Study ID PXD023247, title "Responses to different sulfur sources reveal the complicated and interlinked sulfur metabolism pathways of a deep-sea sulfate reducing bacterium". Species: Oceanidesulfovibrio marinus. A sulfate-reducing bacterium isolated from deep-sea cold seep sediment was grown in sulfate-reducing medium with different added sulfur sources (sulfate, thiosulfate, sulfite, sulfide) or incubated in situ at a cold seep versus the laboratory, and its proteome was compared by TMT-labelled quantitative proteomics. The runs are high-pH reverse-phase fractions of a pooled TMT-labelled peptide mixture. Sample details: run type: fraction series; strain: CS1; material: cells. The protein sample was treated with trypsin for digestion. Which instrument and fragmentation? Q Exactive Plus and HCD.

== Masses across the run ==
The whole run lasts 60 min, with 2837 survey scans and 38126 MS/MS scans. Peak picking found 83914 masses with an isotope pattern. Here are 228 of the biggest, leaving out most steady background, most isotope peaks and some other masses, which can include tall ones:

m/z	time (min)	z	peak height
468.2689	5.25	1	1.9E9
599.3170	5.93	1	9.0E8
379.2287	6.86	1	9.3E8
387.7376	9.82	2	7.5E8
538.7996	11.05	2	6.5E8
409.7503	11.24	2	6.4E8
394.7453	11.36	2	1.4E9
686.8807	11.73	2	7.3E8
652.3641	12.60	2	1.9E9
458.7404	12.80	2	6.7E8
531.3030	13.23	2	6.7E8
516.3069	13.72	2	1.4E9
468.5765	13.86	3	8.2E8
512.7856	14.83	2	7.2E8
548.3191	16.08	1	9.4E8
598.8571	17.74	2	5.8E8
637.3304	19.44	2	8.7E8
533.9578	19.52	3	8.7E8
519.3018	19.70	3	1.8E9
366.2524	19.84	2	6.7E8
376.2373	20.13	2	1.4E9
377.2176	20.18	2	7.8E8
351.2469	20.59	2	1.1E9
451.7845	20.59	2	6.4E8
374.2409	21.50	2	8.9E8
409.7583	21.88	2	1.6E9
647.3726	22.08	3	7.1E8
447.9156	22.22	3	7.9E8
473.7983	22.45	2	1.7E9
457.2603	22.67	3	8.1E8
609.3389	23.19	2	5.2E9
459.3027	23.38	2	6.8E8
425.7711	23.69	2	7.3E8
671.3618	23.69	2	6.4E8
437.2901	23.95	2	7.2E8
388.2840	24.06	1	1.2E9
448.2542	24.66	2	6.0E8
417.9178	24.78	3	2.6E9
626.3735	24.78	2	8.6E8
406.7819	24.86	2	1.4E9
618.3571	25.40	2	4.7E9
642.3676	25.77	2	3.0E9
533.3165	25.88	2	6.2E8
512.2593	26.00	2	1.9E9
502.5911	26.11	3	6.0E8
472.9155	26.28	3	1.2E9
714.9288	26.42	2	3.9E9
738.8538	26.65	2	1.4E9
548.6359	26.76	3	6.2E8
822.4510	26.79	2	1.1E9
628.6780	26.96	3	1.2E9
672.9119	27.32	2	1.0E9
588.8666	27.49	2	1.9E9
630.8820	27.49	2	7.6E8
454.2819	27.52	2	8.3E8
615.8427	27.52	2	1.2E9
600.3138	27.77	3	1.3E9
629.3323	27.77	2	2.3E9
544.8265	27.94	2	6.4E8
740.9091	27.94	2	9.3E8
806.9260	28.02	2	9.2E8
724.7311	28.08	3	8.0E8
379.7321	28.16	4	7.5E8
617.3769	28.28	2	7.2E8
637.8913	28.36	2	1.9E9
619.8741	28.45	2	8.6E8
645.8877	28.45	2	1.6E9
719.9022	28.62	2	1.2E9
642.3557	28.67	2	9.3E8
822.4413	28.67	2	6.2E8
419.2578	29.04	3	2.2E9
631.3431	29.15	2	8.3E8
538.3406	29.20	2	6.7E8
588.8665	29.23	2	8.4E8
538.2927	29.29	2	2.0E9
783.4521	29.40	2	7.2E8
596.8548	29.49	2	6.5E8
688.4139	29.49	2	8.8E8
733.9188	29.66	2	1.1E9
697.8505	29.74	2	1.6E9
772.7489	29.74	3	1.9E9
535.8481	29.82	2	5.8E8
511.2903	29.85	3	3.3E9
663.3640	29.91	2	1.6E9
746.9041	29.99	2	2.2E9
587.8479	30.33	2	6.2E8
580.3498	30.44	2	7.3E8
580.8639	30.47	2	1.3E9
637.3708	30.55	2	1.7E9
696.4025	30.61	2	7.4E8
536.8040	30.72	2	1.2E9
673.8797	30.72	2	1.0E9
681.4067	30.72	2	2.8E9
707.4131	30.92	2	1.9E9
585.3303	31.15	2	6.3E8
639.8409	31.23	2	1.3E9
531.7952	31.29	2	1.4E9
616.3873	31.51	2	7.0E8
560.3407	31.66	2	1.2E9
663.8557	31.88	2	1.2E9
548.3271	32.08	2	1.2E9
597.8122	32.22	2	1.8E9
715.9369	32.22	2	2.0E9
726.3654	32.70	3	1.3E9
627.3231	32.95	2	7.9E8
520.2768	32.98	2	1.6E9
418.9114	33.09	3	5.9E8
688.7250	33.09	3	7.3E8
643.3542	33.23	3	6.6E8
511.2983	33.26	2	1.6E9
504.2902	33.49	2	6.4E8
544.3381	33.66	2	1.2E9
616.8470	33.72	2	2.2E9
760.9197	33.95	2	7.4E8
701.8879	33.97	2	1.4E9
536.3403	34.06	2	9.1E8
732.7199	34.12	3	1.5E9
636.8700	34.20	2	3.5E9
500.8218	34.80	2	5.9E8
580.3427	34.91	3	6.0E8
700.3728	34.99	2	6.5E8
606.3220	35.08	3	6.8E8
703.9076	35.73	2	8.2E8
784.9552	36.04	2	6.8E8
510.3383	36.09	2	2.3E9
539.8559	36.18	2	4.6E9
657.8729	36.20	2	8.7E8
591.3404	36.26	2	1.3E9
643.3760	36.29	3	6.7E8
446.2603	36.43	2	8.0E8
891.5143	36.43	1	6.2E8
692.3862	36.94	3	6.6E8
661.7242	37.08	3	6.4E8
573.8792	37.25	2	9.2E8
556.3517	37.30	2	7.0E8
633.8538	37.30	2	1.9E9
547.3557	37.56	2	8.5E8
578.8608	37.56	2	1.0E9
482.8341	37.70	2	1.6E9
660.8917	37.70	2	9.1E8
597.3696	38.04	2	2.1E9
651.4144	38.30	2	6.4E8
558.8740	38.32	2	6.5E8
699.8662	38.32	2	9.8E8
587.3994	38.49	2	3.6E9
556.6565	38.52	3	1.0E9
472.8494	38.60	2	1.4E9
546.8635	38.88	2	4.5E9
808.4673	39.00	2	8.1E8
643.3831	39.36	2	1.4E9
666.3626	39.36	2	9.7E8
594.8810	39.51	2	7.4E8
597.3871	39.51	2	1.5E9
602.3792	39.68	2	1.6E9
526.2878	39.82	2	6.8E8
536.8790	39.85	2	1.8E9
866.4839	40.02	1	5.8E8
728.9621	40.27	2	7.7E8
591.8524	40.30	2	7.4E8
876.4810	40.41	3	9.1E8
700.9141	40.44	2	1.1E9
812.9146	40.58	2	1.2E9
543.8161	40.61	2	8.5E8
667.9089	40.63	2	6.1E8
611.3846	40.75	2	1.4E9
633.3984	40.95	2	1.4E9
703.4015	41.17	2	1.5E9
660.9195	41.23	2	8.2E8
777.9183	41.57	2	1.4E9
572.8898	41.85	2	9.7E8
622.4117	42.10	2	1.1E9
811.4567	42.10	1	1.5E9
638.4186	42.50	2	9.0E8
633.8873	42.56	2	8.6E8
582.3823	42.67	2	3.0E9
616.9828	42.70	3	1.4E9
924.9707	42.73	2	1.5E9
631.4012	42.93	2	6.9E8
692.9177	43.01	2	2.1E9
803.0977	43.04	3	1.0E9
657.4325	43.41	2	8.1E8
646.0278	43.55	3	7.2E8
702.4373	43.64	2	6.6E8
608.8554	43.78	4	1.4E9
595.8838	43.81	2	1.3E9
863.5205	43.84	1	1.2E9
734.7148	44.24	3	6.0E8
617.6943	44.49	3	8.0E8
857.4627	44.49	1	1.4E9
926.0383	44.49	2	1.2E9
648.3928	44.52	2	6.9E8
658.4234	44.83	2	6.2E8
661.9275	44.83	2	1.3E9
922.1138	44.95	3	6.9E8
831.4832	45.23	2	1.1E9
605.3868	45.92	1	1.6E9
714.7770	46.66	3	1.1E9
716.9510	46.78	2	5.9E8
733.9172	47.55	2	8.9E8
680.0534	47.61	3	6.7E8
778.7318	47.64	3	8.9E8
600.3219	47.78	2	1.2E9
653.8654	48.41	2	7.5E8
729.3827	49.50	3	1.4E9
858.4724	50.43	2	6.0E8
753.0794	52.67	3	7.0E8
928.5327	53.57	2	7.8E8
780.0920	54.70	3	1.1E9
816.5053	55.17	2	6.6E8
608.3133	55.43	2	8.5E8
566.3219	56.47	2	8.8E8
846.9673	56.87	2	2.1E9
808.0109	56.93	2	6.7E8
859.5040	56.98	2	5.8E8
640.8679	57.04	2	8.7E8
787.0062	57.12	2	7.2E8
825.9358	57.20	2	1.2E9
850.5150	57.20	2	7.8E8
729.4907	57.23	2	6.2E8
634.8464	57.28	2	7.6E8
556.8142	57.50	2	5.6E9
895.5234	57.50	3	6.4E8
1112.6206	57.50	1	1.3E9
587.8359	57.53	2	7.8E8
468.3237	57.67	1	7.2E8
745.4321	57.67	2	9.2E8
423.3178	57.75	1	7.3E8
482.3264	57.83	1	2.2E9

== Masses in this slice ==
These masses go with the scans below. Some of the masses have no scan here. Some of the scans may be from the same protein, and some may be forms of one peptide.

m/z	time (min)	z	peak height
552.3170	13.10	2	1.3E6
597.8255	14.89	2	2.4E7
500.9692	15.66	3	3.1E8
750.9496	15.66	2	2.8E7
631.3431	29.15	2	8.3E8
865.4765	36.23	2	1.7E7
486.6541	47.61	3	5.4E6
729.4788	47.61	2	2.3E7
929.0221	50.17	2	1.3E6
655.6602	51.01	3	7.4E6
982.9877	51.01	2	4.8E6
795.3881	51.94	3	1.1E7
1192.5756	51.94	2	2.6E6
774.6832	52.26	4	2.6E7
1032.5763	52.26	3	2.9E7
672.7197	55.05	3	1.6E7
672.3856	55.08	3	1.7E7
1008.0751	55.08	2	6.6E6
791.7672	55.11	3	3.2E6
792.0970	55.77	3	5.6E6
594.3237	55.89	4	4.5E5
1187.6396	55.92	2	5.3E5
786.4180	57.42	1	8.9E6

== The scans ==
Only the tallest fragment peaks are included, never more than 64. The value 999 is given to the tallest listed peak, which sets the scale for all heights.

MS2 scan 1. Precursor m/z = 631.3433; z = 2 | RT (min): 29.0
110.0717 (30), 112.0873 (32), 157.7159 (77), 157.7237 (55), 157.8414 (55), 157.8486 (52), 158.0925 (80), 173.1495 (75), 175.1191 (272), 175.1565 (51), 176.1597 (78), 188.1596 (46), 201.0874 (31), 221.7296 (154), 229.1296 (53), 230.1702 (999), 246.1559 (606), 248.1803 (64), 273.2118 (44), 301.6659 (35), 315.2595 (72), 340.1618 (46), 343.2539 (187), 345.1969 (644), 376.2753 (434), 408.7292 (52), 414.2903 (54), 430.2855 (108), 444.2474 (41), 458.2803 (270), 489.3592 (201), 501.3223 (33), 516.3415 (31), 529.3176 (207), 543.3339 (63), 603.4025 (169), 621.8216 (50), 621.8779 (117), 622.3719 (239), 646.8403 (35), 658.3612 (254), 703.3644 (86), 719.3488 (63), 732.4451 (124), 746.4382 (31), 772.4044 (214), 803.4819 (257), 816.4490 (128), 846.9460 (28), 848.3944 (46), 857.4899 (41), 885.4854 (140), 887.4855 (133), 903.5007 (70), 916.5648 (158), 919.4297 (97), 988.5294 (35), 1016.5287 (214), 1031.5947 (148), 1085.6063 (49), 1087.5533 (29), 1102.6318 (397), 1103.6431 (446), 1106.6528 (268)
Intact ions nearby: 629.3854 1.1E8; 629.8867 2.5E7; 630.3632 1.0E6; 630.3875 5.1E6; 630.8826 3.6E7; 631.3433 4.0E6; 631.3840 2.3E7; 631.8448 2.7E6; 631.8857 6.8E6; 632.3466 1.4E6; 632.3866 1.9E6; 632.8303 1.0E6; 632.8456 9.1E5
Peptide candidates:
* [TMT6plex]-LAEC[Carbamidomethyl]LAEAR	almost certain
Fragment assignments: 175.1191 [y1], 246.1559 [y2], 719.3488 [y6], 848.3944 [y7], 919.4297 [y8], 343.2539 [b1], 414.2903 [b2], 543.3339 [b3], 703.3644 [b4], 816.4490 [b5], 887.4855 [b6], 1016.5287 [b7], 158.0925 [y1-NH3], 229.1296 [y2-NH3], 315.2595 [a1], 988.5294 [a7], 112.0873 [imm R-NH3], 230.1702 [intact tag]

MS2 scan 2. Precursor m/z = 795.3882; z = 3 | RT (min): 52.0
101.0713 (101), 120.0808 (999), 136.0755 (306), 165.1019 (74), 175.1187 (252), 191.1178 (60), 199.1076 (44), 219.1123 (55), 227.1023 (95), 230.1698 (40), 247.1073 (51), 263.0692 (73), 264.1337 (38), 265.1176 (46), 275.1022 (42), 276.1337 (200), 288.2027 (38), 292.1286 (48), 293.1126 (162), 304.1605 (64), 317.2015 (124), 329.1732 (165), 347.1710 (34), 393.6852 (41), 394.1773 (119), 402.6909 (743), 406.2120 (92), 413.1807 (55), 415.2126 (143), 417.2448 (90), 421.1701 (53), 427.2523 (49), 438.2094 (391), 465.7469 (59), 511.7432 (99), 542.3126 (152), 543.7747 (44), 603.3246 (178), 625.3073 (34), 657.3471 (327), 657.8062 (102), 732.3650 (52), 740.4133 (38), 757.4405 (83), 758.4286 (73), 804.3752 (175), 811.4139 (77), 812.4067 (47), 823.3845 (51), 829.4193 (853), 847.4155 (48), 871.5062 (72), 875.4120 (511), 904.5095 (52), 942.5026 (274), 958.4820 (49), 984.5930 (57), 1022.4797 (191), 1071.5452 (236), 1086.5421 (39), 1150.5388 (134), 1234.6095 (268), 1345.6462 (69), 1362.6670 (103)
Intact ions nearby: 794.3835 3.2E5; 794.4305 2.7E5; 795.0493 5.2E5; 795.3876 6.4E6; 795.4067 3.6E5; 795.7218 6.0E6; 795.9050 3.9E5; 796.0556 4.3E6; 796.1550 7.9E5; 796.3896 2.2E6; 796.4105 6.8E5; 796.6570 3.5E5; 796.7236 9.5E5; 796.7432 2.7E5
Peptide candidates:
* [TMT6plex]-SPQDM[Oxidation]AFQYELPEWLER	almost certain
Fragment assignments: 175.1187 [y1], 304.1605 [y2], 417.2448 [y3], 603.3246 [y4], 732.3650 [y5], 829.4193 [y6], 415.2126 [y6++], 942.5026 [y7], 1071.5452 [y8], 1234.6095 [y9], 1362.6670 [y10], 317.2015 [b1], 542.3126 [b3], 804.3752 [b5], 875.4120 [b6], 1022.4797 [b7], 1150.5388 [b8], 811.4139 [y6-H2O], 406.2120 [y6-H2O++], 1345.6462 [y10-NH3], 958.4820 [b7-CH4SO], 1086.5421 [b8-CH4SO], 847.4155 [a6], 191.1178 [int(AF-CO)], 199.1076 [int(PE-CO)], 219.1123 [int(AF)], 227.1023 [int(PE)], 263.0692 [int(DM[Oxidation])], 264.1337 [int(QY-CO)], 265.1176 [int(YE-CO)], 275.1022 [int(YE-H2O)], 276.1337 [int(FQ)], 292.1286 [int(QY)], 293.1126 [int(YE)], 347.1710 [int(AFQ)], 413.1807 [int(PEW)], 421.1701 [int(QYE)], 101.0713 [imm Q], 120.0808 [imm F], 136.0755 [imm Y], 230.1698 [intact tag]

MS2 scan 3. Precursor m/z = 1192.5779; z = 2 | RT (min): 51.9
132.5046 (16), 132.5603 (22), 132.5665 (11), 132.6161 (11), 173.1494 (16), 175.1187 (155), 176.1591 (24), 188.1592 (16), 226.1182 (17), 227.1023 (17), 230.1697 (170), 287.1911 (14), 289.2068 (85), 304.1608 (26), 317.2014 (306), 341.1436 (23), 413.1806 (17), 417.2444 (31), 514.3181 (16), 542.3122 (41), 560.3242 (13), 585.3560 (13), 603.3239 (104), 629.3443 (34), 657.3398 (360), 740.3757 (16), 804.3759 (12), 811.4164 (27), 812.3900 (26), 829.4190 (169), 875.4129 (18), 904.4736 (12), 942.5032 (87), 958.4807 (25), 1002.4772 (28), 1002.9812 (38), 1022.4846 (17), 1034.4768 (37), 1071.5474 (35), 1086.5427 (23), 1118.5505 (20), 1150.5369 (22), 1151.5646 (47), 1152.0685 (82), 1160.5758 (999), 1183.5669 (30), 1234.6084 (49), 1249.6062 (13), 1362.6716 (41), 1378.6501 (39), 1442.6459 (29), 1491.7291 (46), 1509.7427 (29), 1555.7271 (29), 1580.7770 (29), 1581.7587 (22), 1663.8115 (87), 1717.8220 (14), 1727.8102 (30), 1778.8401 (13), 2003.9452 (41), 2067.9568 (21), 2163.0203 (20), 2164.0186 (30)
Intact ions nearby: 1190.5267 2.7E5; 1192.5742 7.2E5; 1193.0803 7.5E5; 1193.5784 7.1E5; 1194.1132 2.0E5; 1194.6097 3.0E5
The same neutral mass as scan 2, in a different charge state and at about the same time. The peaks in common include scan 2's y2, y3, y4, y6, y7, y8, y9 and y10.
Peptide candidates:
* [TMT6plex]-SPQDM[Oxidation]AFQYELPEWLER	almost certain
Fragment assignments: 175.1187 [y1], 304.1608 [y2], 417.2444 [y3], 603.3239 [y4], 829.4190 [y6], 942.5032 [y7], 1071.5474 [y8], 1234.6084 [y9], 1362.6716 [y10], 1509.7427 [y11], 1580.7770 [y12], 1727.8102 [y13], 2067.9568 [y16], 1034.4768 [y16++], 317.2014 [b1], 542.3122 [b3], 657.3398 [b4], 804.3759 [b5], 875.4129 [b6], 1022.4846 [b7], 1150.5369 [b8], 1442.6459 [b10], 1555.7271 [b11], 811.4164 [y6-H2O], 812.3900 [y6-NH3], 1491.7291 [y11-H2O], 1663.8115 [y13-CH4SO], 1778.8401 [y14-CH4SO], 2003.9452 [y16-CH4SO], 1002.4772 [y16-CH4SO++], 740.3757 [b5-CH4SO], 958.4807 [b7-CH4SO], 1086.5427 [b8-CH4SO], 1249.6062 [b9-CH4SO], 1378.6501 [b10-CH4SO], 1717.8220 [b13-CH4SO], 289.2068 [a1], 514.3181 [a3], 629.3443 [a4], 1160.5758 [precursor-CH4SO++], 1183.5669 [precursor-H2O++], 226.1182 [int(PQ)], 227.1023 [int(PE)], 341.1436 [int(PQD)], 413.1806 [int(PEW)], 230.1697 [intact tag], 1002.9812 [y16-CH4SO++ 13C]

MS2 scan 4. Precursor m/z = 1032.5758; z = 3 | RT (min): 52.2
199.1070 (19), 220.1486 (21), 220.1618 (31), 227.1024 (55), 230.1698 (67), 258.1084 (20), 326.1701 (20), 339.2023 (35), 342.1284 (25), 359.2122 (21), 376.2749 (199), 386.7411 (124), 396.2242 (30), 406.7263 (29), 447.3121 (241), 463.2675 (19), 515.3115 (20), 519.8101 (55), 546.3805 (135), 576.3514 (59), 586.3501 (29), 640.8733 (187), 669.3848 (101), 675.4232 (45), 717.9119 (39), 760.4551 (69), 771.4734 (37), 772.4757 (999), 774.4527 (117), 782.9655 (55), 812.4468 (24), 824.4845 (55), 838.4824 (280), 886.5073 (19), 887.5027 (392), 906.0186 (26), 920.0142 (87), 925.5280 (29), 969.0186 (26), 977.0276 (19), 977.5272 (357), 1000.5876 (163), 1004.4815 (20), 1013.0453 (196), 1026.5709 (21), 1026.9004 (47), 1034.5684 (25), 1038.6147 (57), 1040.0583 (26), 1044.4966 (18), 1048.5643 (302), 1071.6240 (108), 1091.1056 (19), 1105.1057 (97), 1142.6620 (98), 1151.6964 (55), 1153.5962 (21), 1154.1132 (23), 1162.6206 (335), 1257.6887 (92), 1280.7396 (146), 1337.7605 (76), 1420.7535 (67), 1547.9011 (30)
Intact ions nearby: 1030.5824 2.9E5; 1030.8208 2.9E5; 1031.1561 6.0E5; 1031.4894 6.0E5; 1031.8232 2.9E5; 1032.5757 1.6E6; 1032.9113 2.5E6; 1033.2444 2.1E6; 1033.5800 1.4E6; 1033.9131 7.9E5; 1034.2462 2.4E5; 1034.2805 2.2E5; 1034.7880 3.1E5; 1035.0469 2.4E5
Peptide candidates:
* [TMT6plex]-ERAPELLLEGPLQYDAAIDPEVAK[TMT6plex]	almost certain
Fragment assignments: 376.2749 [y1], 447.3121 [y2], 546.3805 [y3], 675.4232 [y4], 772.4757 [y5], 386.7411 [y5++], 887.5027 [y6], 1000.5876 [y7], 1071.6240 [y8], 1142.6620 [y9], 1257.6887 [y10], 1420.7535 [y11], 359.2122 [b1], 515.3115 [b2], 586.3501 [b3], 812.4468 [b5], 406.7263 [b5++], 925.5280 [b6], 463.2675 [b6++], 1038.6147 [b7], 519.8101 [b7++], 1151.6964 [b8], 576.3514 [b8++], 1280.7396 [b9], 640.8733 [b9++], 1337.7605 [b10], 669.3848 [b10++], 717.9119 [b11++], 1547.9011 [b12], 774.4527 [b12++], 838.4824 [b13++], 920.0142 [b14++], 977.5272 [b15++], 1013.0453 [b16++], 1048.5643 [b17++], 1105.1057 [b18++], 1162.6206 [b19++], 969.0186 [b15-NH3++], 1040.0583 [b17-NH3++], 1154.1132 [b19-NH3++], 1026.5709 [precursor-H2O+++], 1026.9004 [precursor-NH3+++], 199.1070 [int(PE-CO)], 227.1024 [int(PE)], 258.1084 [int(DAA)], 326.1701 [int(IDP)], 339.2023 [int(PLQ)], 342.1284 [int(DPE)], 396.2242 [int(GPLQ)], 230.1698 [intact tag]

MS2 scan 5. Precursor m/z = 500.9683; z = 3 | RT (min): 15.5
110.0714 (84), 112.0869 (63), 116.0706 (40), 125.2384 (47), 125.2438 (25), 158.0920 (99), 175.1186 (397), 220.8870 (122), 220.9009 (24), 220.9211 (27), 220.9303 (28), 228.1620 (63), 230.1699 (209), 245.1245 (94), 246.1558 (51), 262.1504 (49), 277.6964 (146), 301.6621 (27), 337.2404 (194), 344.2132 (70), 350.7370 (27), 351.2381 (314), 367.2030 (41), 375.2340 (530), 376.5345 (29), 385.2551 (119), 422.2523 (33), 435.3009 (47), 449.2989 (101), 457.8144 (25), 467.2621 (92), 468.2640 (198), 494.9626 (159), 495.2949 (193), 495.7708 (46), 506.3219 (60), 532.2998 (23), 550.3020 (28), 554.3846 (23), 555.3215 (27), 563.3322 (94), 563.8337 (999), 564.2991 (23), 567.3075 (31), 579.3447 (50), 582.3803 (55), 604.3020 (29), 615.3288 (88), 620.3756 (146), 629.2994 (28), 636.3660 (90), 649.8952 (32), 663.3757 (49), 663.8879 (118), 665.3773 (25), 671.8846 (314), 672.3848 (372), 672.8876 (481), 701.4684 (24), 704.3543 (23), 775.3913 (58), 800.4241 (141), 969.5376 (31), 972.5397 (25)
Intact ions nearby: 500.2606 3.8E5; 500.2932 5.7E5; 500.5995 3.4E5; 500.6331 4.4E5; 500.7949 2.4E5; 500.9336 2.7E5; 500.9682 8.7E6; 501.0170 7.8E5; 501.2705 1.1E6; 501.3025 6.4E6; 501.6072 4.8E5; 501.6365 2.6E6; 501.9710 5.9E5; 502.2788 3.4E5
Peptide candidates:
* [TMT6plex]-NK[TMT6plex]PVNDLSR	almost certain
Fragment assignments: 175.1186 [y1], 262.1504 [y2], 375.2340 [y3], 604.3020 [y5], 800.4241 [y7], 579.3447 [y8++], 344.2132 [b1], 701.4684 [b2], 351.2381 [b2++], 449.2989 [b4++], 506.3219 [b5++], 563.8337 [b6++], 620.3756 [b7++], 663.8879 [b8++], 158.0920 [y1-NH3], 245.1245 [y2-NH3], 555.3215 [b6-NH3++], 494.9626 [precursor-H2O+++], 495.2949 [precursor-NH3+++], 554.3846 [int(K[TMT6plex]PV)], 112.0869 [imm R-NH3], 230.1699 [intact tag]

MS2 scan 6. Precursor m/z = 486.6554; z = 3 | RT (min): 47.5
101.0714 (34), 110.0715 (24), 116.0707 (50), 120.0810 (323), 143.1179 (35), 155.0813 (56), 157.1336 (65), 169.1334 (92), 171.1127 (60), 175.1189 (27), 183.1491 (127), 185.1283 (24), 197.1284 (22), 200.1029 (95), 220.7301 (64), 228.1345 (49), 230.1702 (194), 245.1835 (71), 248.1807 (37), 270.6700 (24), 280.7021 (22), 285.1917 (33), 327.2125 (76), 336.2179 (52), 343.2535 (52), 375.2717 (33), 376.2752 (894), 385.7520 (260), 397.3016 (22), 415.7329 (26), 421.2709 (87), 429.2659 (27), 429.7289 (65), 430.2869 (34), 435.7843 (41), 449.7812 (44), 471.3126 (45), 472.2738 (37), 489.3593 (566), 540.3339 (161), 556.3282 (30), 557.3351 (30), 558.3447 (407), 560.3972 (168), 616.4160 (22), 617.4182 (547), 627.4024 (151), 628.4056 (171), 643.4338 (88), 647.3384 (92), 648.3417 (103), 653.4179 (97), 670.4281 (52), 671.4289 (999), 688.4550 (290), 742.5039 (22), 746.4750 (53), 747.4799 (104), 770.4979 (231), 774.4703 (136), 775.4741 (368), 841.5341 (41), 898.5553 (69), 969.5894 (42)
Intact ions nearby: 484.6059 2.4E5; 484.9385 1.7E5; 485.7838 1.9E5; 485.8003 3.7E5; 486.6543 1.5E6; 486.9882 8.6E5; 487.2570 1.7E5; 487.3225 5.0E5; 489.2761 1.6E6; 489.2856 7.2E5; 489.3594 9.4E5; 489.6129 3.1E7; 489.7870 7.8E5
Peptide candidates:
* [TMT6plex]-LGASLVAGALK[TMT6plex]	almost certain
Fragment assignments: 376.2752 [y1], 489.3593 [y2], 245.1835 [y2++], 560.3972 [y3], 280.7021 [y3++], 617.4182 [y4], 688.4550 [y5], 343.2535 [b1], 471.3126 [b3], 558.3447 [b4], 671.4289 [b5], 770.4979 [b6], 841.5341 [b7], 898.5553 [b8], 969.5894 [b9], 336.2179 [y5-NH3++], 385.7520 [y6-NH3++], 540.3339 [b4-H2O], 653.4179 [b5-H2O], 643.4338 [a5], 742.5039 [a6], 143.1179 [int(VA-CO)], 157.1336 [int(AL-CO)], 171.1127 [int(VA)], 185.1283 [int(AL)], 200.1029 [int(AGA)], 228.1345 [int(VAG)], 230.1702 [intact tag]

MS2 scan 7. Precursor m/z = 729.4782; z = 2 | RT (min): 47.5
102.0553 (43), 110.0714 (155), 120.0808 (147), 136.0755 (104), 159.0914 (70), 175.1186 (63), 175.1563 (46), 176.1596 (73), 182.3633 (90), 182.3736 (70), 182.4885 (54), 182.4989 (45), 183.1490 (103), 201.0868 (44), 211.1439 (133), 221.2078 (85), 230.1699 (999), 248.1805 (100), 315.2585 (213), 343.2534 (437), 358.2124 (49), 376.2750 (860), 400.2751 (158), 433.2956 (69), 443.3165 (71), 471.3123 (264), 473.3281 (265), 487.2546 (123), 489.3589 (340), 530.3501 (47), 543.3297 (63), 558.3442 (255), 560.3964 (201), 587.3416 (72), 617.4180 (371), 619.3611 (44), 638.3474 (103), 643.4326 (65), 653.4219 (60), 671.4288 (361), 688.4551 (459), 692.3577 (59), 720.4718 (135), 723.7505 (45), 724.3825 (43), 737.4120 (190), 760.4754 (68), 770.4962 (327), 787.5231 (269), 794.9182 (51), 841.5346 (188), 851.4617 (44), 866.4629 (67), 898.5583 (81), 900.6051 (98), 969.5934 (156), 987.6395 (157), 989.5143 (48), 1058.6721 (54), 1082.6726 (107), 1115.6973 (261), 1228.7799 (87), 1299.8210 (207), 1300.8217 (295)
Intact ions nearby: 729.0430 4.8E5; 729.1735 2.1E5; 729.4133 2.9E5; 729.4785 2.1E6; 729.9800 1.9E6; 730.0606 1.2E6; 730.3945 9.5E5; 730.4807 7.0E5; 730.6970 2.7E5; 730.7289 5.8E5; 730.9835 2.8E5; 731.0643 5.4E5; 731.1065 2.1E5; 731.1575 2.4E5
Same neutral mass as scan 6, in a different charge state and at about the same time. The peaks in common include scan 6's b7, b8, b9, y1, y2, y3, y4 and y5.
Peptide candidates:
* [TMT6plex]-LGASLVAGALK[TMT6plex]	almost certain
Fragment assignments: 376.2750 [y1], 489.3589 [y2], 560.3964 [y3], 617.4180 [y4], 688.4551 [y5], 787.5231 [y6], 900.6051 [y7], 987.6395 [y8], 1058.6721 [y9], 1115.6973 [y10], 343.2534 [b1], 400.2751 [b2], 471.3123 [b3], 558.3442 [b4], 671.4288 [b5], 770.4962 [b6], 841.5346 [b7], 898.5583 [b8], 969.5934 [b9], 1082.6726 [b10], 653.4219 [b5-H2O], 315.2585 [a1], 443.3165 [a3], 530.3501 [a4], 643.4326 [a5], 720.4718 [precursor-H2O++], 230.1699 [intact tag]

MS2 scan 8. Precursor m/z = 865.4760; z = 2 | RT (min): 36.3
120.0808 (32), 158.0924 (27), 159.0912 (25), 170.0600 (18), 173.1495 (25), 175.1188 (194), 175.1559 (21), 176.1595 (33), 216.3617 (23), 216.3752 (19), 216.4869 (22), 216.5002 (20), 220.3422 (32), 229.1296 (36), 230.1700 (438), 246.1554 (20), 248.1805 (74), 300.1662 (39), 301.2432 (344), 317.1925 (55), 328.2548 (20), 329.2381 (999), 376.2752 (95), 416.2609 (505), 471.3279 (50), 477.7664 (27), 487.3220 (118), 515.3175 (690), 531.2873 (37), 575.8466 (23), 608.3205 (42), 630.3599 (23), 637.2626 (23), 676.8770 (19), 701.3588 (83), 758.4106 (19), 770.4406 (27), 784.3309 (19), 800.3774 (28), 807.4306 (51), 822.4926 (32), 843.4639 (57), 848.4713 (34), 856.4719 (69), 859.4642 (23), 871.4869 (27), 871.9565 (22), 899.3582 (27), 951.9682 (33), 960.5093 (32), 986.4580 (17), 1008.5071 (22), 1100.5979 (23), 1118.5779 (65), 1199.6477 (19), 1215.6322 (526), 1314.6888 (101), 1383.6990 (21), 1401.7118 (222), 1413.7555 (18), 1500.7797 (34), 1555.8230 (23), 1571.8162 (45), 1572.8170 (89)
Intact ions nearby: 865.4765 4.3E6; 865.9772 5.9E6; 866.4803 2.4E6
Peptide candidates:
* [TMT6plex]-VWPGTTTQVDVAAR	almost certain
Fragment assignments: 175.1188 [y1], 246.1554 [y2], 317.1925 [y3], 416.2609 [y4], 531.2873 [y5], 630.3599 [y6], 758.4106 [y7], 859.4642 [y8], 960.5093 [y9], 1118.5779 [y11], 1215.6322 [y12], 608.3205 [y12++], 1401.7118 [y13], 701.3588 [y13++], 329.2381 [b1], 515.3175 [b2], 770.4406 [b5], 871.4869 [b6], 1100.5979 [b8], 1314.6888 [b10], 1413.7555 [b11], 1555.8230 [b13], 158.0924 [y1-NH3], 229.1296 [y2-NH3], 300.1662 [y3-NH3], 1383.6990 [y13-H2O], 301.2432 [a1], 487.3220 [a2], 856.4719 [precursor-H2O++], 159.0912 [imm W], 230.1700 [intact tag]

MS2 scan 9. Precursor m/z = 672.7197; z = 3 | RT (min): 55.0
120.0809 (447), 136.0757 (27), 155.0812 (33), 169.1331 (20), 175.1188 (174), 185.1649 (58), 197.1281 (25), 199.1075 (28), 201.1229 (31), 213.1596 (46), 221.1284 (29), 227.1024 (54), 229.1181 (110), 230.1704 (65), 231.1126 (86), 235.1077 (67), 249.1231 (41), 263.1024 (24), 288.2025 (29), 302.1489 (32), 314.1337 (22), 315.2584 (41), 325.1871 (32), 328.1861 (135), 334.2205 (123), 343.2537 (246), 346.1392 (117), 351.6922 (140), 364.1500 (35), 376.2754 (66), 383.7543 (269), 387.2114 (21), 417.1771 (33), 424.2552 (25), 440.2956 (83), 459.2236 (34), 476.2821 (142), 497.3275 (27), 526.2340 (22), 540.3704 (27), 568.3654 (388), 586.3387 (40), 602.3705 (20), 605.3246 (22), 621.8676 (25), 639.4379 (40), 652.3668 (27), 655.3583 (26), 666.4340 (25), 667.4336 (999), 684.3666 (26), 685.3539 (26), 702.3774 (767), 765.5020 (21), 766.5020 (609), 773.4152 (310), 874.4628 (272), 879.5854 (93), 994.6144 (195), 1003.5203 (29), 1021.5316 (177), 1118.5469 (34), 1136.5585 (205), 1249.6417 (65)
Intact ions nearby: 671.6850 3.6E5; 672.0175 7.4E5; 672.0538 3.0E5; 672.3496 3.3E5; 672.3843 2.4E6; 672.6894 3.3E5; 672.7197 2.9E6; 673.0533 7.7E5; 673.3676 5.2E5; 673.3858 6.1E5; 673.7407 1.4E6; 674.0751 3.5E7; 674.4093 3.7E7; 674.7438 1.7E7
Peptide candidates:
* [TMT6plex]-LPGAVVIDFTAPESTIR at M+1	almost certain
Fragment assignments: 175.1188 [y1], 288.2025 [y2], 476.2821 [y4], 605.3246 [y5], 702.3774 [y6], 351.6922 [y6++], 773.4152 [y7], 387.2114 [y7++], 874.4628 [y8], 1021.5316 [y9], 1136.5585 [y10], 1249.6417 [y11], 343.2537 [b1], 497.3275 [b3], 568.3654 [b4], 667.4336 [b5], 766.5020 [b6], 879.5854 [b7], 994.6144 [b8], 684.3666 [y6-H2O], 685.3539 [y6-NH3], 1003.5203 [y9-H2O], 1118.5469 [y10-H2O], 315.2584 [a1], 540.3704 [a4], 639.4379 [a5], 155.0812 [int(PG)], 185.1649 [int(VI-CO)], 199.1075 [int(PE-CO)], 201.1229 [int(ID-CO)], 213.1596 [int(VI)], 221.1284 [int(FT-CO)], 227.1024 [int(PE)], 229.1181 [int(ID)], 231.1126 [int(FT-H2O)], 235.1077 [int(DF-CO)], 249.1231 [int(FT)], 263.1024 [int(DF)], 314.1337 [int(PES)], 325.1871 [int(PGAV)], 328.1861 [int(VID)], 346.1392 [int(DFT-H2O)], 364.1500 [int(DFT)], 424.2552 [int(PGAVV)], 120.0809 [imm F], 230.1704 [intact tag]

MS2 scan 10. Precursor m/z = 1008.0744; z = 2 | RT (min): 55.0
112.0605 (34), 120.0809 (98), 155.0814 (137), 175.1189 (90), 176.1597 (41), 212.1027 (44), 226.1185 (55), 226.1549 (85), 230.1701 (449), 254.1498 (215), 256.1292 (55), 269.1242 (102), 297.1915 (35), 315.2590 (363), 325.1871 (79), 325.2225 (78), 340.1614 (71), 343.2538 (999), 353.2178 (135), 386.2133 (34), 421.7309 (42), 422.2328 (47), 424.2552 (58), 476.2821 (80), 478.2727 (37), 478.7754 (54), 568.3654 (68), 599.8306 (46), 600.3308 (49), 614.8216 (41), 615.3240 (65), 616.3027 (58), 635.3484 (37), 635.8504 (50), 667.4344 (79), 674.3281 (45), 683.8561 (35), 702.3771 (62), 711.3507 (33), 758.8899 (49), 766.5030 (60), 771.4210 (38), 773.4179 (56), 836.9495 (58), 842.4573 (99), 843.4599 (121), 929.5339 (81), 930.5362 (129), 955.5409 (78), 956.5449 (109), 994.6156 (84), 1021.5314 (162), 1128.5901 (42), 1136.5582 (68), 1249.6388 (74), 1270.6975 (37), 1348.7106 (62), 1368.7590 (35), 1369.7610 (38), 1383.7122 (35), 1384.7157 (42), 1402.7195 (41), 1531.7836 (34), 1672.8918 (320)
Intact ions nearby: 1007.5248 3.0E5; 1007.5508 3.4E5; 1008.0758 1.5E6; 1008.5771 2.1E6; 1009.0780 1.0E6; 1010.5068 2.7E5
Peptide candidates:
* [TMT6plex]-LPGAVVIDFTAPESTIR	almost certain
Fragment assignments: 175.1189 [y1], 476.2821 [y4], 702.3771 [y6], 773.4179 [y7], 1021.5314 [y9], 1136.5582 [y10], 1249.6388 [y11], 1348.7106 [y12], 1672.8918 [y16], 836.9495 [y16++], 343.2538 [b1], 568.3654 [b4], 667.4344 [b5], 766.5030 [b6], 994.6156 [b8], 315.2590 [a1], 155.0814 [int(PG)], 226.1185 [int(PGA)], 325.1871 [int(PGAV)], 424.2552 [int(PGAVV)], 120.0809 [imm F], 230.1701 [intact tag]

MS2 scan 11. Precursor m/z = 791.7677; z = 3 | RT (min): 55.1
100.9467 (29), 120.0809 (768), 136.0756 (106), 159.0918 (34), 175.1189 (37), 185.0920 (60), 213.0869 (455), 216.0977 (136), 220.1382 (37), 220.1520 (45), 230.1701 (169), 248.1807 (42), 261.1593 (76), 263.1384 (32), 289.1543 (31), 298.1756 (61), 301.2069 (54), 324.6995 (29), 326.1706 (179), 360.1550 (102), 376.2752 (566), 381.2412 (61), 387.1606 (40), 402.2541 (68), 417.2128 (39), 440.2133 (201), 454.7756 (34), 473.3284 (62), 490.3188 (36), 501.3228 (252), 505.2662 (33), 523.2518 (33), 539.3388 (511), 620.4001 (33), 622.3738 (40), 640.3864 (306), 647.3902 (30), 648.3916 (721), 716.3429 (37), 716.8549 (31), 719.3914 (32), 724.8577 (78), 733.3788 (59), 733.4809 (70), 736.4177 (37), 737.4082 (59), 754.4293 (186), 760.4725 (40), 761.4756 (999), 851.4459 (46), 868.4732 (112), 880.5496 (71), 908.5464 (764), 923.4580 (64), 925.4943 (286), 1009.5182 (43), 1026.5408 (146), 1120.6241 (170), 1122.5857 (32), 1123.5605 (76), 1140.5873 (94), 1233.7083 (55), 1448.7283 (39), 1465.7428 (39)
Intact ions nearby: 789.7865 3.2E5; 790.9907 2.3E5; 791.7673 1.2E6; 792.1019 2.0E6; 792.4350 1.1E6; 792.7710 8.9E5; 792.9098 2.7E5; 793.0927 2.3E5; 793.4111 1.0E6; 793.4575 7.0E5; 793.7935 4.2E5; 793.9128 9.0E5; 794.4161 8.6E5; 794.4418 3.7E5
Peptide candidates:
* [TMT6plex]-ATVFIFPDLNTGNNTYK[TMT6plex]	almost certain
Fragment assignments: 376.2752 [y1], 539.3388 [y2], 640.3864 [y3], 754.4293 [y4], 868.4732 [y5], 925.4943 [y6], 1026.5408 [y7], 1140.5873 [y8], 1465.7428 [y11], 733.3788 [y11++], 301.2069 [b1], 402.2541 [b2], 501.3228 [b3], 648.3916 [b4], 761.4756 [b5], 908.5464 [b6], 1120.6241 [b8], 1233.7083 [b9], 622.3738 [y3-H2O], 736.4177 [y4-H2O], 737.4082 [y4-NH3], 851.4459 [y5-NH3], 1009.5182 [y7-NH3], 505.2662 [y7-NH3++], 1123.5605 [y8-NH3], 1448.7283 [y11-NH3], 724.8577 [y11-NH3++], 473.3284 [a3], 620.4001 [a4], 733.4809 [a5], 880.5496 [a6], 185.0920 [int(PD-CO)], 213.0869 [int(PD)], 216.0977 [int(NT)], 261.1593 [int(FI)], 326.1706 [int(PDL)], 360.1550 [int(FPD)], 387.1606 [int(NTGN)], 440.2133 [int(PDLN)], 120.0809 [imm F], 136.0756 [imm Y], 230.1701 [intact tag]

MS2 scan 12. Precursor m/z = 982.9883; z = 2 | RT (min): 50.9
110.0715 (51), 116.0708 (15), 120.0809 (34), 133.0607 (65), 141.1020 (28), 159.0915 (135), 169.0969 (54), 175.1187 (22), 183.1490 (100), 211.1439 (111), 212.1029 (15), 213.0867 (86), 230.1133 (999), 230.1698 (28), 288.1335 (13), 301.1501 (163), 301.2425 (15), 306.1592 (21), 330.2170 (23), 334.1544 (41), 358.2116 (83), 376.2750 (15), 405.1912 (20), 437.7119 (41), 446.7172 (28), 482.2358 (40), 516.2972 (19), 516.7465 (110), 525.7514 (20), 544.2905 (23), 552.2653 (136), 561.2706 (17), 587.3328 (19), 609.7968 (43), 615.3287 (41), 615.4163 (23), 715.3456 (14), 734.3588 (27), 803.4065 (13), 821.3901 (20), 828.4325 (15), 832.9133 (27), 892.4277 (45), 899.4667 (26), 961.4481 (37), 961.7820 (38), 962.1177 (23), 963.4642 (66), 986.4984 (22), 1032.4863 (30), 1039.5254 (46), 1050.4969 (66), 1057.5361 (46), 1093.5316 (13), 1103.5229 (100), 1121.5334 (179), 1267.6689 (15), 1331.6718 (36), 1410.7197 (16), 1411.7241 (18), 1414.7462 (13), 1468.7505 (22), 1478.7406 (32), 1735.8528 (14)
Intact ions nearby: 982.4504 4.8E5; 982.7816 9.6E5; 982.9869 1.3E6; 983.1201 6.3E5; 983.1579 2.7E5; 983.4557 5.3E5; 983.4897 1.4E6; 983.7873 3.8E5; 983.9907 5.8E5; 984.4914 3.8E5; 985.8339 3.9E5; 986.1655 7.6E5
Peptide candidates:
* [TMT6plex]-VM[Oxidation]EESAASAPIFWAPN	almost certain
Fragment assignments: 133.0607 [y1], 230.1133 [y2], 301.1501 [y3], 734.3588 [b4], 821.3901 [b5], 892.4277 [b6], 963.4642 [b7], 1050.4969 [b8], 1121.5334 [b9], 1331.6718 [b11], 1478.7406 [b12], 1735.8528 [b14], 212.1029 [y2-H2O], 213.0867 [y2-NH3], 828.4325 [b6-CH4SO], 899.4667 [b7-CH4SO], 986.4984 [b8-CH4SO], 1032.4863 [b8-H2O], 1057.5361 [b9-CH4SO], 1103.5229 [b9-H2O], 1267.6689 [b11-CH4SO], 1414.7462 [b12-CH4SO], 301.2425 [a1], 1093.5316 [a9], 141.1020 [int(AP-CO)], 169.0969 [int(AP)], 183.1490 [int(PI-CO)], 211.1439 [int(PI)], 306.1592 [int(FW-CO)], 334.1544 [int(FW)], 358.2116 [int(PIF)], 405.1912 [int(FWA)], 544.2905 [int(PIFW)], 615.3287 [int(PIFWA)], 120.0809 [imm F], 159.0915 [imm W], 230.1698 [intact tag]

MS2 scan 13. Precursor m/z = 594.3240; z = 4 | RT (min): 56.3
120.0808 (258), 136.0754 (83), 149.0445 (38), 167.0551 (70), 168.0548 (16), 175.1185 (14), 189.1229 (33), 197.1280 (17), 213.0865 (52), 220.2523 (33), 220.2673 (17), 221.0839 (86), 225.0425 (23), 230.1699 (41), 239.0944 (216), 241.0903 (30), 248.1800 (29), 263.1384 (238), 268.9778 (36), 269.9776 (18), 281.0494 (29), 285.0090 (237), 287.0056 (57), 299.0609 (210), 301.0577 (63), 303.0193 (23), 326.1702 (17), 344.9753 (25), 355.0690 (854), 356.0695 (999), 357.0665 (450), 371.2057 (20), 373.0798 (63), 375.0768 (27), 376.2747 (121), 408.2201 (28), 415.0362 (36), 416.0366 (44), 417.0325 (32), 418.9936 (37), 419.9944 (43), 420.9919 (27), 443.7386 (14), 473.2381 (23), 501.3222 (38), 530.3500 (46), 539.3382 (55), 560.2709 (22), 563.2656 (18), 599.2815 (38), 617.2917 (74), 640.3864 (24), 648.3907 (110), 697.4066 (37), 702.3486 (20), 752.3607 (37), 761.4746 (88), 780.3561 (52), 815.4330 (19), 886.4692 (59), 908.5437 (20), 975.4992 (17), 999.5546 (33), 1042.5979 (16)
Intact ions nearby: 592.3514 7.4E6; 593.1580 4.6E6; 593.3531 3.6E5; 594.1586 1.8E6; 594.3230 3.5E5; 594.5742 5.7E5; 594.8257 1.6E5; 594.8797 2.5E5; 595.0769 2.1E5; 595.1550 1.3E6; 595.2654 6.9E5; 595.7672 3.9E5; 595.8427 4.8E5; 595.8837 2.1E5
Peptide candidates:
* [TMT6plex]-ATVFIFPDLN[Deamidated]TGNNTYK[TMT6plex]	less likely
* [TMT6plex]-ATVFIFPDLNTGN[Deamidated]NTYK[TMT6plex]	less likely
* [TMT6plex]-ATVFIFPDLNTGNN[Deamidated]TYK[TMT6plex]	less likely
Fragment assignments (top candidate): 376.2747 [y1], 539.3382 [y2], 640.3864 [y3], 501.3222 [b3], 648.3907 [b4], 761.4746 [b5], 908.5437 [b6], 120.0808 [imm F], 136.0754 [imm Y], 230.1699 [intact tag]

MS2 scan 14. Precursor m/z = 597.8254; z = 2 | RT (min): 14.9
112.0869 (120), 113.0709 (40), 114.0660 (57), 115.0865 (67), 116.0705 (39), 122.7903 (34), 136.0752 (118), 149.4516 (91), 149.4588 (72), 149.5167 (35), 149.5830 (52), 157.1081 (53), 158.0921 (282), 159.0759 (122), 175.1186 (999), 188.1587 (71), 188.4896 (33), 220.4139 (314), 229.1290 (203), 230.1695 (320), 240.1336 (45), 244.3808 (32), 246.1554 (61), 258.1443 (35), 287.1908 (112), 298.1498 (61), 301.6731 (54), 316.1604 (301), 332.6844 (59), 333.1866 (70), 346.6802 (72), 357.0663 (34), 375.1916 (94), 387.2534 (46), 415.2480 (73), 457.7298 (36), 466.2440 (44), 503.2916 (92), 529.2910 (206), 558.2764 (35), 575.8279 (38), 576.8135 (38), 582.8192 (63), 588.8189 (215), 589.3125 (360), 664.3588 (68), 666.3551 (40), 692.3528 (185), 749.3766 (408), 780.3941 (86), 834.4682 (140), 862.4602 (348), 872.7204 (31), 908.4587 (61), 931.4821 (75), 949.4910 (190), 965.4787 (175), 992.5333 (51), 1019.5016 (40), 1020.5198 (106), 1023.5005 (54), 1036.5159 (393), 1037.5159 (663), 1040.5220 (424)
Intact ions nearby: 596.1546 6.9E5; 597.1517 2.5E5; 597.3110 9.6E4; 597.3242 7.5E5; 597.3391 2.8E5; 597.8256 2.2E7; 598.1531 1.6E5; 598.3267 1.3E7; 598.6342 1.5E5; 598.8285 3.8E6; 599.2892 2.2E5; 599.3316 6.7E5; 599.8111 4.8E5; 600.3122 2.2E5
Peptide candidates:
* [TMT6plex]-GQNYGISAR	almost certain
Fragment assignments: 175.1186 [y1], 246.1554 [y2], 333.1866 [y3], 503.2916 [y5], 666.3551 [y6], 780.3941 [y7], 908.4587 [y8], 287.1908 [b1], 415.2480 [b2], 529.2910 [b3], 692.3528 [b4], 749.3766 [b5], 862.4602 [b6], 949.4910 [b7], 1020.5198 [b8], 157.1081 [y1-H2O], 158.0921 [y1-NH3], 229.1290 [y2-NH3], 316.1604 [y3-NH3], 931.4821 [b7-H2O], 387.2534 [a2], 664.3588 [a4], 834.4682 [a6], 992.5333 [a8], 588.8189 [precursor-H2O++], 589.3125 [precursor-NH3++], 159.0759 [int(SA)], 240.1336 [int(GIS-H2O)], 258.1443 [int(GIS)], 112.0869 [imm R-NH3], 136.0752 [imm Y], 230.1695 [intact tag]

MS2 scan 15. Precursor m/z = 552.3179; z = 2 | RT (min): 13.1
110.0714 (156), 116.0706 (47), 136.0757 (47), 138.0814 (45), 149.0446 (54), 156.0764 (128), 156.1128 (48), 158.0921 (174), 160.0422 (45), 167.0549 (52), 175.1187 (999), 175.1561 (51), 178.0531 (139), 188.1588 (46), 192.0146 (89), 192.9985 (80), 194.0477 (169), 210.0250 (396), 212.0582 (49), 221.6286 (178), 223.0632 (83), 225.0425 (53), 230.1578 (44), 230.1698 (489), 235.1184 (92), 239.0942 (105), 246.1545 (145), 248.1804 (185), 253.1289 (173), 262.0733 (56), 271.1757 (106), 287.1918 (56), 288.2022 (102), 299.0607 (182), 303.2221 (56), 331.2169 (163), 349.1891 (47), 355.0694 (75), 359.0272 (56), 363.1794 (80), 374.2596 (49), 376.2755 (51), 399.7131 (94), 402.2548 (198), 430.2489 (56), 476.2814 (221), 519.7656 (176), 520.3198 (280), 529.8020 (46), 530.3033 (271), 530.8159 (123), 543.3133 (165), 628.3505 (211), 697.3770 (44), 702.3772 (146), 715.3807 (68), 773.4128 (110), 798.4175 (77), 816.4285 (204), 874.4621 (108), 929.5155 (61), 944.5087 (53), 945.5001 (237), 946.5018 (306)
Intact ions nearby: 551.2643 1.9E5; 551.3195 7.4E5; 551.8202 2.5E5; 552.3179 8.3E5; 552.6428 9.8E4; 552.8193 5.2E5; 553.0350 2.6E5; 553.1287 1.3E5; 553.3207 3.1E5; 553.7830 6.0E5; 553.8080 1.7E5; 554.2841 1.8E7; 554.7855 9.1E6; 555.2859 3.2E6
Relative to scan 10, this peptide measures about 911.51 Da lighter. Shared peaks include that scan's y1, y4, y6 and y7.
Peptide candidates:
* [TMT6plex]-TAPESTIR	almost certain
Fragment assignments: 175.1187 [y1], 288.2022 [y2], 476.2814 [y4], 702.3772 [y6], 773.4128 [y7], 331.2169 [b1], 402.2548 [b2], 628.3505 [b4], 715.3807 [b5], 816.4285 [b6], 929.5155 [b7], 158.0921 [y1-NH3], 271.1757 [y2-NH3], 697.3770 [b5-H2O], 798.4175 [b6-H2O], 303.2221 [a1], 374.2596 [a2], 543.3133 [precursor-H2O++], 230.1698 [intact tag]

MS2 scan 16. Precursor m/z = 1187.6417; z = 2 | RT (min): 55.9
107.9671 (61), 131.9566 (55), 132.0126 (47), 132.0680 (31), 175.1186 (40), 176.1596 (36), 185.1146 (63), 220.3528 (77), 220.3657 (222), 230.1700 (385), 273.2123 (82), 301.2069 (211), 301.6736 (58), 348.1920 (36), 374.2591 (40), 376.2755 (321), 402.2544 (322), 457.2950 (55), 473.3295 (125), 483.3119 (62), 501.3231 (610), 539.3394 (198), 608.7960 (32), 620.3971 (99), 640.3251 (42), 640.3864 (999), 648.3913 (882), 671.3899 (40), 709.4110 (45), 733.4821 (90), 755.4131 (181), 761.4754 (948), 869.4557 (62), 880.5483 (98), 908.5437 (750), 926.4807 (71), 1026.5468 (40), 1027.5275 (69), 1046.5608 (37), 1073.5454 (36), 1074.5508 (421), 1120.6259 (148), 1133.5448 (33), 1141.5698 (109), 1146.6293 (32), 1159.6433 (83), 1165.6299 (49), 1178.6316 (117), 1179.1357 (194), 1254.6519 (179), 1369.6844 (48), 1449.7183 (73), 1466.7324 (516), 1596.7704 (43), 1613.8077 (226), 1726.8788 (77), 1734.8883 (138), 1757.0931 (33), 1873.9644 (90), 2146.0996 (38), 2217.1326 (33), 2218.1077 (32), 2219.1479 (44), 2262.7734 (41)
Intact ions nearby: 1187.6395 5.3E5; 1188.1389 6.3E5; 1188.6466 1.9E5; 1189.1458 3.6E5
Compared with scan 11, this peptide measures about 0.99 Da heavier. Recurring here: that scan's b3, b4, b5, b6, b8, y1, y2 and y3. Shifted by that mass: scan 11's y4 to 755.4131, y5 to 869.4557, y6 to 926.4807, y7 to 1027.5275, y8 to 1141.5698.
Peptide candidates:
* [TMT6plex]-ATVFIFPDLNTGNN[Deamidated]TYK[TMT6plex]	almost certain
Fragment assignments: 376.2755 [y1], 539.3394 [y2], 640.3864 [y3], 755.4131 [y4], 869.4557 [y5], 926.4807 [y6], 1027.5275 [y7], 1141.5698 [y8], 1254.6519 [y9], 1369.6844 [y10], 1466.7324 [y11], 1613.8077 [y12], 1726.8788 [y13], 1873.9644 [y14], 301.2069 [b1], 402.2544 [b2], 501.3231 [b3], 648.3913 [b4], 761.4754 [b5], 908.5437 [b6], 1120.6259 [b8], 1734.8883 [b14], 1596.7704 [y12-NH3], 483.3119 [b3-H2O], 273.2123 [a1], 374.2591 [a2], 473.3295 [a3], 620.3971 [a4], 733.4821 [a5], 880.5483 [a6], 1178.6316 [precursor-H2O++], 348.1920 [int(TVF)], 230.1700 [intact tag], 1179.1357 [precursor-H2O++ 13C]

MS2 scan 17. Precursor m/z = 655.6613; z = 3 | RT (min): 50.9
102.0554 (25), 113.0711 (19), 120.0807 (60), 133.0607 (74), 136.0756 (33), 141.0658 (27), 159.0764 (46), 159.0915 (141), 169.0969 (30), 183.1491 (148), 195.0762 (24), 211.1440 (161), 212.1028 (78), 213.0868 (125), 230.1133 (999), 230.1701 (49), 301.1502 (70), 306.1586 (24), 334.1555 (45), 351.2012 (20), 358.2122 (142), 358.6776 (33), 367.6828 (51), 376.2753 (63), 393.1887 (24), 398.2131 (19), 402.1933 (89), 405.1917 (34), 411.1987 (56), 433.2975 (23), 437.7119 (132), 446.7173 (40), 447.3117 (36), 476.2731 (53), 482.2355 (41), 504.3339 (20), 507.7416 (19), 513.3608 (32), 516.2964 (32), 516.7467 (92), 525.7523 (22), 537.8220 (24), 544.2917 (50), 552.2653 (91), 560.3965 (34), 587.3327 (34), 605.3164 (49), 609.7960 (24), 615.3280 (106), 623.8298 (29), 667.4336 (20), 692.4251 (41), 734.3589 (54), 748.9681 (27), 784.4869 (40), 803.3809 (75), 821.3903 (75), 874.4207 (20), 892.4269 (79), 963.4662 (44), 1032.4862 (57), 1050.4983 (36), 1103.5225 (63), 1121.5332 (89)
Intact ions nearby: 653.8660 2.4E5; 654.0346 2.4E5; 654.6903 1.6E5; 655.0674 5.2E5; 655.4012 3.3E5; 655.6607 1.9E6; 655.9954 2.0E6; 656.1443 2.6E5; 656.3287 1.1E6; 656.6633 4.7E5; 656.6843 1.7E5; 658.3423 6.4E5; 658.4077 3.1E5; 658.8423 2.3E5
The same neutral mass as scan 12, in a different charge state and at about the same time. Recurring here: scan 12's b5, b6, b7, b8, b9, y1, y2 and y3.
Peptide candidates:
* [TMT6plex]-VM[Oxidation]EESAASAPIFWAPN	almost certain
Fragment assignments: 133.0607 [y1], 230.1133 [y2], 301.1502 [y3], 476.2731 [b2], 605.3164 [b3], 734.3589 [b4], 821.3903 [b5], 892.4269 [b6], 963.4662 [b7], 1050.4983 [b8], 1121.5332 [b9], 212.1028 [y2-H2O], 213.0868 [y2-NH3], 803.3809 [b5-H2O], 874.4207 [b6-H2O], 1032.4862 [b8-H2O], 1103.5225 [b9-H2O], 141.0658 [int(SA-H2O)], 159.0764 [int(SA)], 169.0969 [int(AP)], 183.1491 [int(PI-CO)], 211.1440 [int(PI)], 306.1586 [int(FW-CO)], 334.1555 [int(FW)], 358.2122 [int(PIF)], 405.1917 [int(FWA)], 544.2917 [int(PIFW)], 615.3280 [int(PIFWA)], 102.0554 [imm E], 120.0807 [imm F], 159.0915 [imm W], 230.1701 [intact tag]

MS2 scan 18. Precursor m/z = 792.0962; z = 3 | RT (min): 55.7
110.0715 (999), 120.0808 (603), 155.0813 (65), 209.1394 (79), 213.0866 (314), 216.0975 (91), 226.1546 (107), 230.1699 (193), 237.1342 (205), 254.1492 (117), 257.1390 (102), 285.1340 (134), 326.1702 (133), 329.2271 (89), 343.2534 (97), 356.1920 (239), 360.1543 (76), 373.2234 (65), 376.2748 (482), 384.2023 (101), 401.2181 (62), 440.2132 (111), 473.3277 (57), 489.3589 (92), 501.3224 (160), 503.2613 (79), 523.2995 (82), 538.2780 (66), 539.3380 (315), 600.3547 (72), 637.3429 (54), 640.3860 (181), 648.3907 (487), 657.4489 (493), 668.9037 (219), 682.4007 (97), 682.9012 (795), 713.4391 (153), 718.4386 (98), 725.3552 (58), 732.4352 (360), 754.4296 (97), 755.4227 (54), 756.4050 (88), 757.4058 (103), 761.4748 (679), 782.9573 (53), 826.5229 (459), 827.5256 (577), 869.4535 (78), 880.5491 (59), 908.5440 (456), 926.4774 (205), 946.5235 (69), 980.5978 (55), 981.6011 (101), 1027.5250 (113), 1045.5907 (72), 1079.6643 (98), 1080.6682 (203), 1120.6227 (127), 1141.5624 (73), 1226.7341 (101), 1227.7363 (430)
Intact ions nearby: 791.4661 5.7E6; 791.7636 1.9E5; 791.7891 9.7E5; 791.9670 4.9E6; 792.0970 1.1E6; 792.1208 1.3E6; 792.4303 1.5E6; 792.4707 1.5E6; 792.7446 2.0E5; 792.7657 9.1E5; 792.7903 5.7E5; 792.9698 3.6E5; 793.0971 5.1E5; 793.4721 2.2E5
The same neutral mass as scan 16, in a different charge state and at about the same time. A modification may sit on another residue here, which would move the fragments between the two sites. Recurring here: that scan's b8, y1, y2, y3, y5, y6, y7 and y8.
Peptide candidates:
* [TMT6plex]-ATVFIFPDLNTGN[Deamidated]NTYK[TMT6plex]	more likely than not
* [TMT6plex]-ATVFIFPDLNTGNN[Deamidated]TYK[TMT6plex]	less likely
Fragment assignments (top candidate): 376.2748 [y1], 539.3380 [y2], 640.3860 [y3], 754.4296 [y4], 869.4535 [y5], 926.4774 [y6], 1027.5250 [y7], 1141.5624 [y8], 501.3224 [b3], 648.3907 [b4], 761.4748 [b5], 908.5440 [b6], 1120.6227 [b8], 725.3552 [y11-NH3++], 473.3277 [a3], 880.5491 [a6], 326.1702 [int(PDL)], 360.1543 [int(FPD)], 440.2132 [int(PDLN)], 120.0808 [imm F], 230.1699 [intact tag]

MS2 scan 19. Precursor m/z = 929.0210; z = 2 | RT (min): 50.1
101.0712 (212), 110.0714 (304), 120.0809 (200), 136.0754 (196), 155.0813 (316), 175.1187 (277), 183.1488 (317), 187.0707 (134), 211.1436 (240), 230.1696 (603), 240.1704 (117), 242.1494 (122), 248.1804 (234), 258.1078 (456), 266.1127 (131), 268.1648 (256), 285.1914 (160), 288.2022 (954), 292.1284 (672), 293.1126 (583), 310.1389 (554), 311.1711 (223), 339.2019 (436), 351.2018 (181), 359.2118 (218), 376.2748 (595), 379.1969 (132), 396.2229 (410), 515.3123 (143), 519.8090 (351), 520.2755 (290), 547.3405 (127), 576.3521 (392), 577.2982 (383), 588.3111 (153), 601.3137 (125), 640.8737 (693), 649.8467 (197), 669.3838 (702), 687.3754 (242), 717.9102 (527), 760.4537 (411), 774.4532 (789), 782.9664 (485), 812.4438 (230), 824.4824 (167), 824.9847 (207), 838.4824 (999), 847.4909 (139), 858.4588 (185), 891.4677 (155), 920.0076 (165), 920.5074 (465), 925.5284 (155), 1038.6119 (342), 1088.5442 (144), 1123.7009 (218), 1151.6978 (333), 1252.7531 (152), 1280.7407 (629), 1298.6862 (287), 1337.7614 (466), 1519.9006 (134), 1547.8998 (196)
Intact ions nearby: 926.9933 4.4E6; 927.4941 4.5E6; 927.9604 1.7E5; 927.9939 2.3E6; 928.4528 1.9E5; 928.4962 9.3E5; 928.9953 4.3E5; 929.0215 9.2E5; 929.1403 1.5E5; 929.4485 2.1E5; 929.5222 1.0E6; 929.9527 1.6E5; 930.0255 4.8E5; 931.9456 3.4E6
Compared with scan 4, this peptide measures about 1238.68 Da lighter. Shared peaks include scan 4's b9, b9++, b10, b10++, b11++, b12, b12++ and b13++.
Peptide candidates:
* [TMT6plex]-ERAPELLLEGPLQY	almost certain
Fragment assignments: 310.1389 [y2], 520.2755 [y4], 577.2982 [y5], 359.2118 [b1], 515.3123 [b2], 812.4438 [b5], 925.5284 [b6], 1038.6119 [b7], 519.8090 [b7++], 1151.6978 [b8], 576.3521 [b8++], 1280.7407 [b9], 640.8737 [b9++], 1337.7614 [b10], 669.3838 [b10++], 717.9102 [b11++], 1547.8998 [b12], 774.4532 [b12++], 838.4824 [b13++], 292.1284 [y2-H2O], 293.1126 [y2-NH3], 1123.7009 [a8], 1519.9006 [a12], 920.0076 [precursor-H2O++], 920.5074 [precursor-NH3++], 155.0813 [int(GP)], 183.1488 [int(PL-CO)], 187.0707 [int(EG)], 211.1436 [int(PL)], 242.1494 [int(LQ)], 268.1648 [int(GPL)], 339.2019 [int(PLQ)], 396.2229 [int(GPLQ)], 101.0712 [imm Q], 136.0754 [imm Y], 230.1696 [intact tag]

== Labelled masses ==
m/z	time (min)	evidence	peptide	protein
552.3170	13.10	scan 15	[TMT6plex]-TAPESTIR	dapB
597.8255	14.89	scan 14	[TMT6plex]-GQNYGISAR	Glucan biosynthesis protein D (A0A6P1ZII5)
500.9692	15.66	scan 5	[TMT6plex]-NK[TMT6plex]PVNDLSR	Phosphate acetyltransferase (A0ABX6NIH9)
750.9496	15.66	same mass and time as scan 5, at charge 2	[TMT6plex]-NK[TMT6plex]PVNDLSR	Phosphate acetyltransferase (A0ABX6NIH9)
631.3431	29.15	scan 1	[TMT6plex]-LAEC[Carbamidomethyl]LAEAR	dapB
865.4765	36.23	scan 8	[TMT6plex]-VWPGTTTQVDVAAR	Glucan biosynthesis protein D (A0A6P1ZII5)
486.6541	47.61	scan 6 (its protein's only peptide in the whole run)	[TMT6plex]-LGASLVAGALK[TMT6plex]	plsX (rests on one peptide)
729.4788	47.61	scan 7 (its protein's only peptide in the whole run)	[TMT6plex]-LGASLVAGALK[TMT6plex]	plsX (rests on one peptide)
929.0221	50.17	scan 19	[TMT6plex]-ERAPELLLEGPLQY	Phosphate acetyltransferase (A0ABX6NIH9)
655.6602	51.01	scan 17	[TMT6plex]-VM[Oxidation]EESAASAPIFWAPN	dapB
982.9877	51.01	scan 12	[TMT6plex]-VM[Oxidation]EESAASAPIFWAPN	dapB
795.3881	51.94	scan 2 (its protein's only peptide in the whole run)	[TMT6plex]-SPQDM[Oxidation]AFQYELPEWLER	Hydrogenase (A0A6P1ZBM7) (rests on one peptide)
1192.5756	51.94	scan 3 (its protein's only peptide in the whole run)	[TMT6plex]-SPQDM[Oxidation]AFQYELPEWLER	Hydrogenase (A0A6P1ZBM7) (rests on one peptide)
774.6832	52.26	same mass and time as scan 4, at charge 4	[TMT6plex]-ERAPELLLEGPLQYDAAIDPEVAK[TMT6plex]	Phosphate acetyltransferase (A0ABX6NIH9)
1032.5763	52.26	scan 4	[TMT6plex]-ERAPELLLEGPLQYDAAIDPEVAK[TMT6plex]	Phosphate acetyltransferase (A0ABX6NIH9)
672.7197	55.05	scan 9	[TMT6plex]-LPGAVVIDFTAPESTIR at M+1	dapB
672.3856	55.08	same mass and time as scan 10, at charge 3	[TMT6plex]-LPGAVVIDFTAPESTIR	dapB
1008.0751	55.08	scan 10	[TMT6plex]-LPGAVVIDFTAPESTIR	dapB
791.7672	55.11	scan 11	[TMT6plex]-ATVFIFPDLNTGNNTYK[TMT6plex]	Phosphate acetyltransferase (A0ABX6NIH9)
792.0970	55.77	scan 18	[TMT6plex]-ATVFIFPDLNTGN[Deamidated]NTYK[TMT6plex] (site uncertain)	Phosphate acetyltransferase (A0ABX6NIH9)
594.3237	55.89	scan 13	[TMT6plex]-ATVFIFPDLN[Deamidated]TGNNTYK[TMT6plex] (site uncertain)	Phosphate acetyltransferase (A0ABX6NIH9)
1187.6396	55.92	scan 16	[TMT6plex]-ATVFIFPDLNTGNN[Deamidated]TYK[TMT6plex]	Phosphate acetyltransferase (A0ABX6NIH9)
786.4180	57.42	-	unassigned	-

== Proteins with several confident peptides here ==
- Scans 1, 9, 10, 12, 15 and 17: 4 peptides of 4-hydroxy-tetrahydrodipicolinate reductase (dapB, A0ABX6NEU1). These scans cover residues 61-77, 103-118 and 164-172 of its 260 residues.
- Scans 4, 5, 11, 13, 16, 18 and 19: 4 peptides of Phosphate acetyltransferase (E8L03_10970, A0ABX6NIH9). These scans cover residues 601-624, 636-652 and 671-679 of its 704 residues.
- Scans 8 and 14: 2 peptides of Glucan biosynthesis protein D (DQK91_08530, A0A6P1ZII5). These scans cover residues 184-192 and 243-256 of its 544 residues.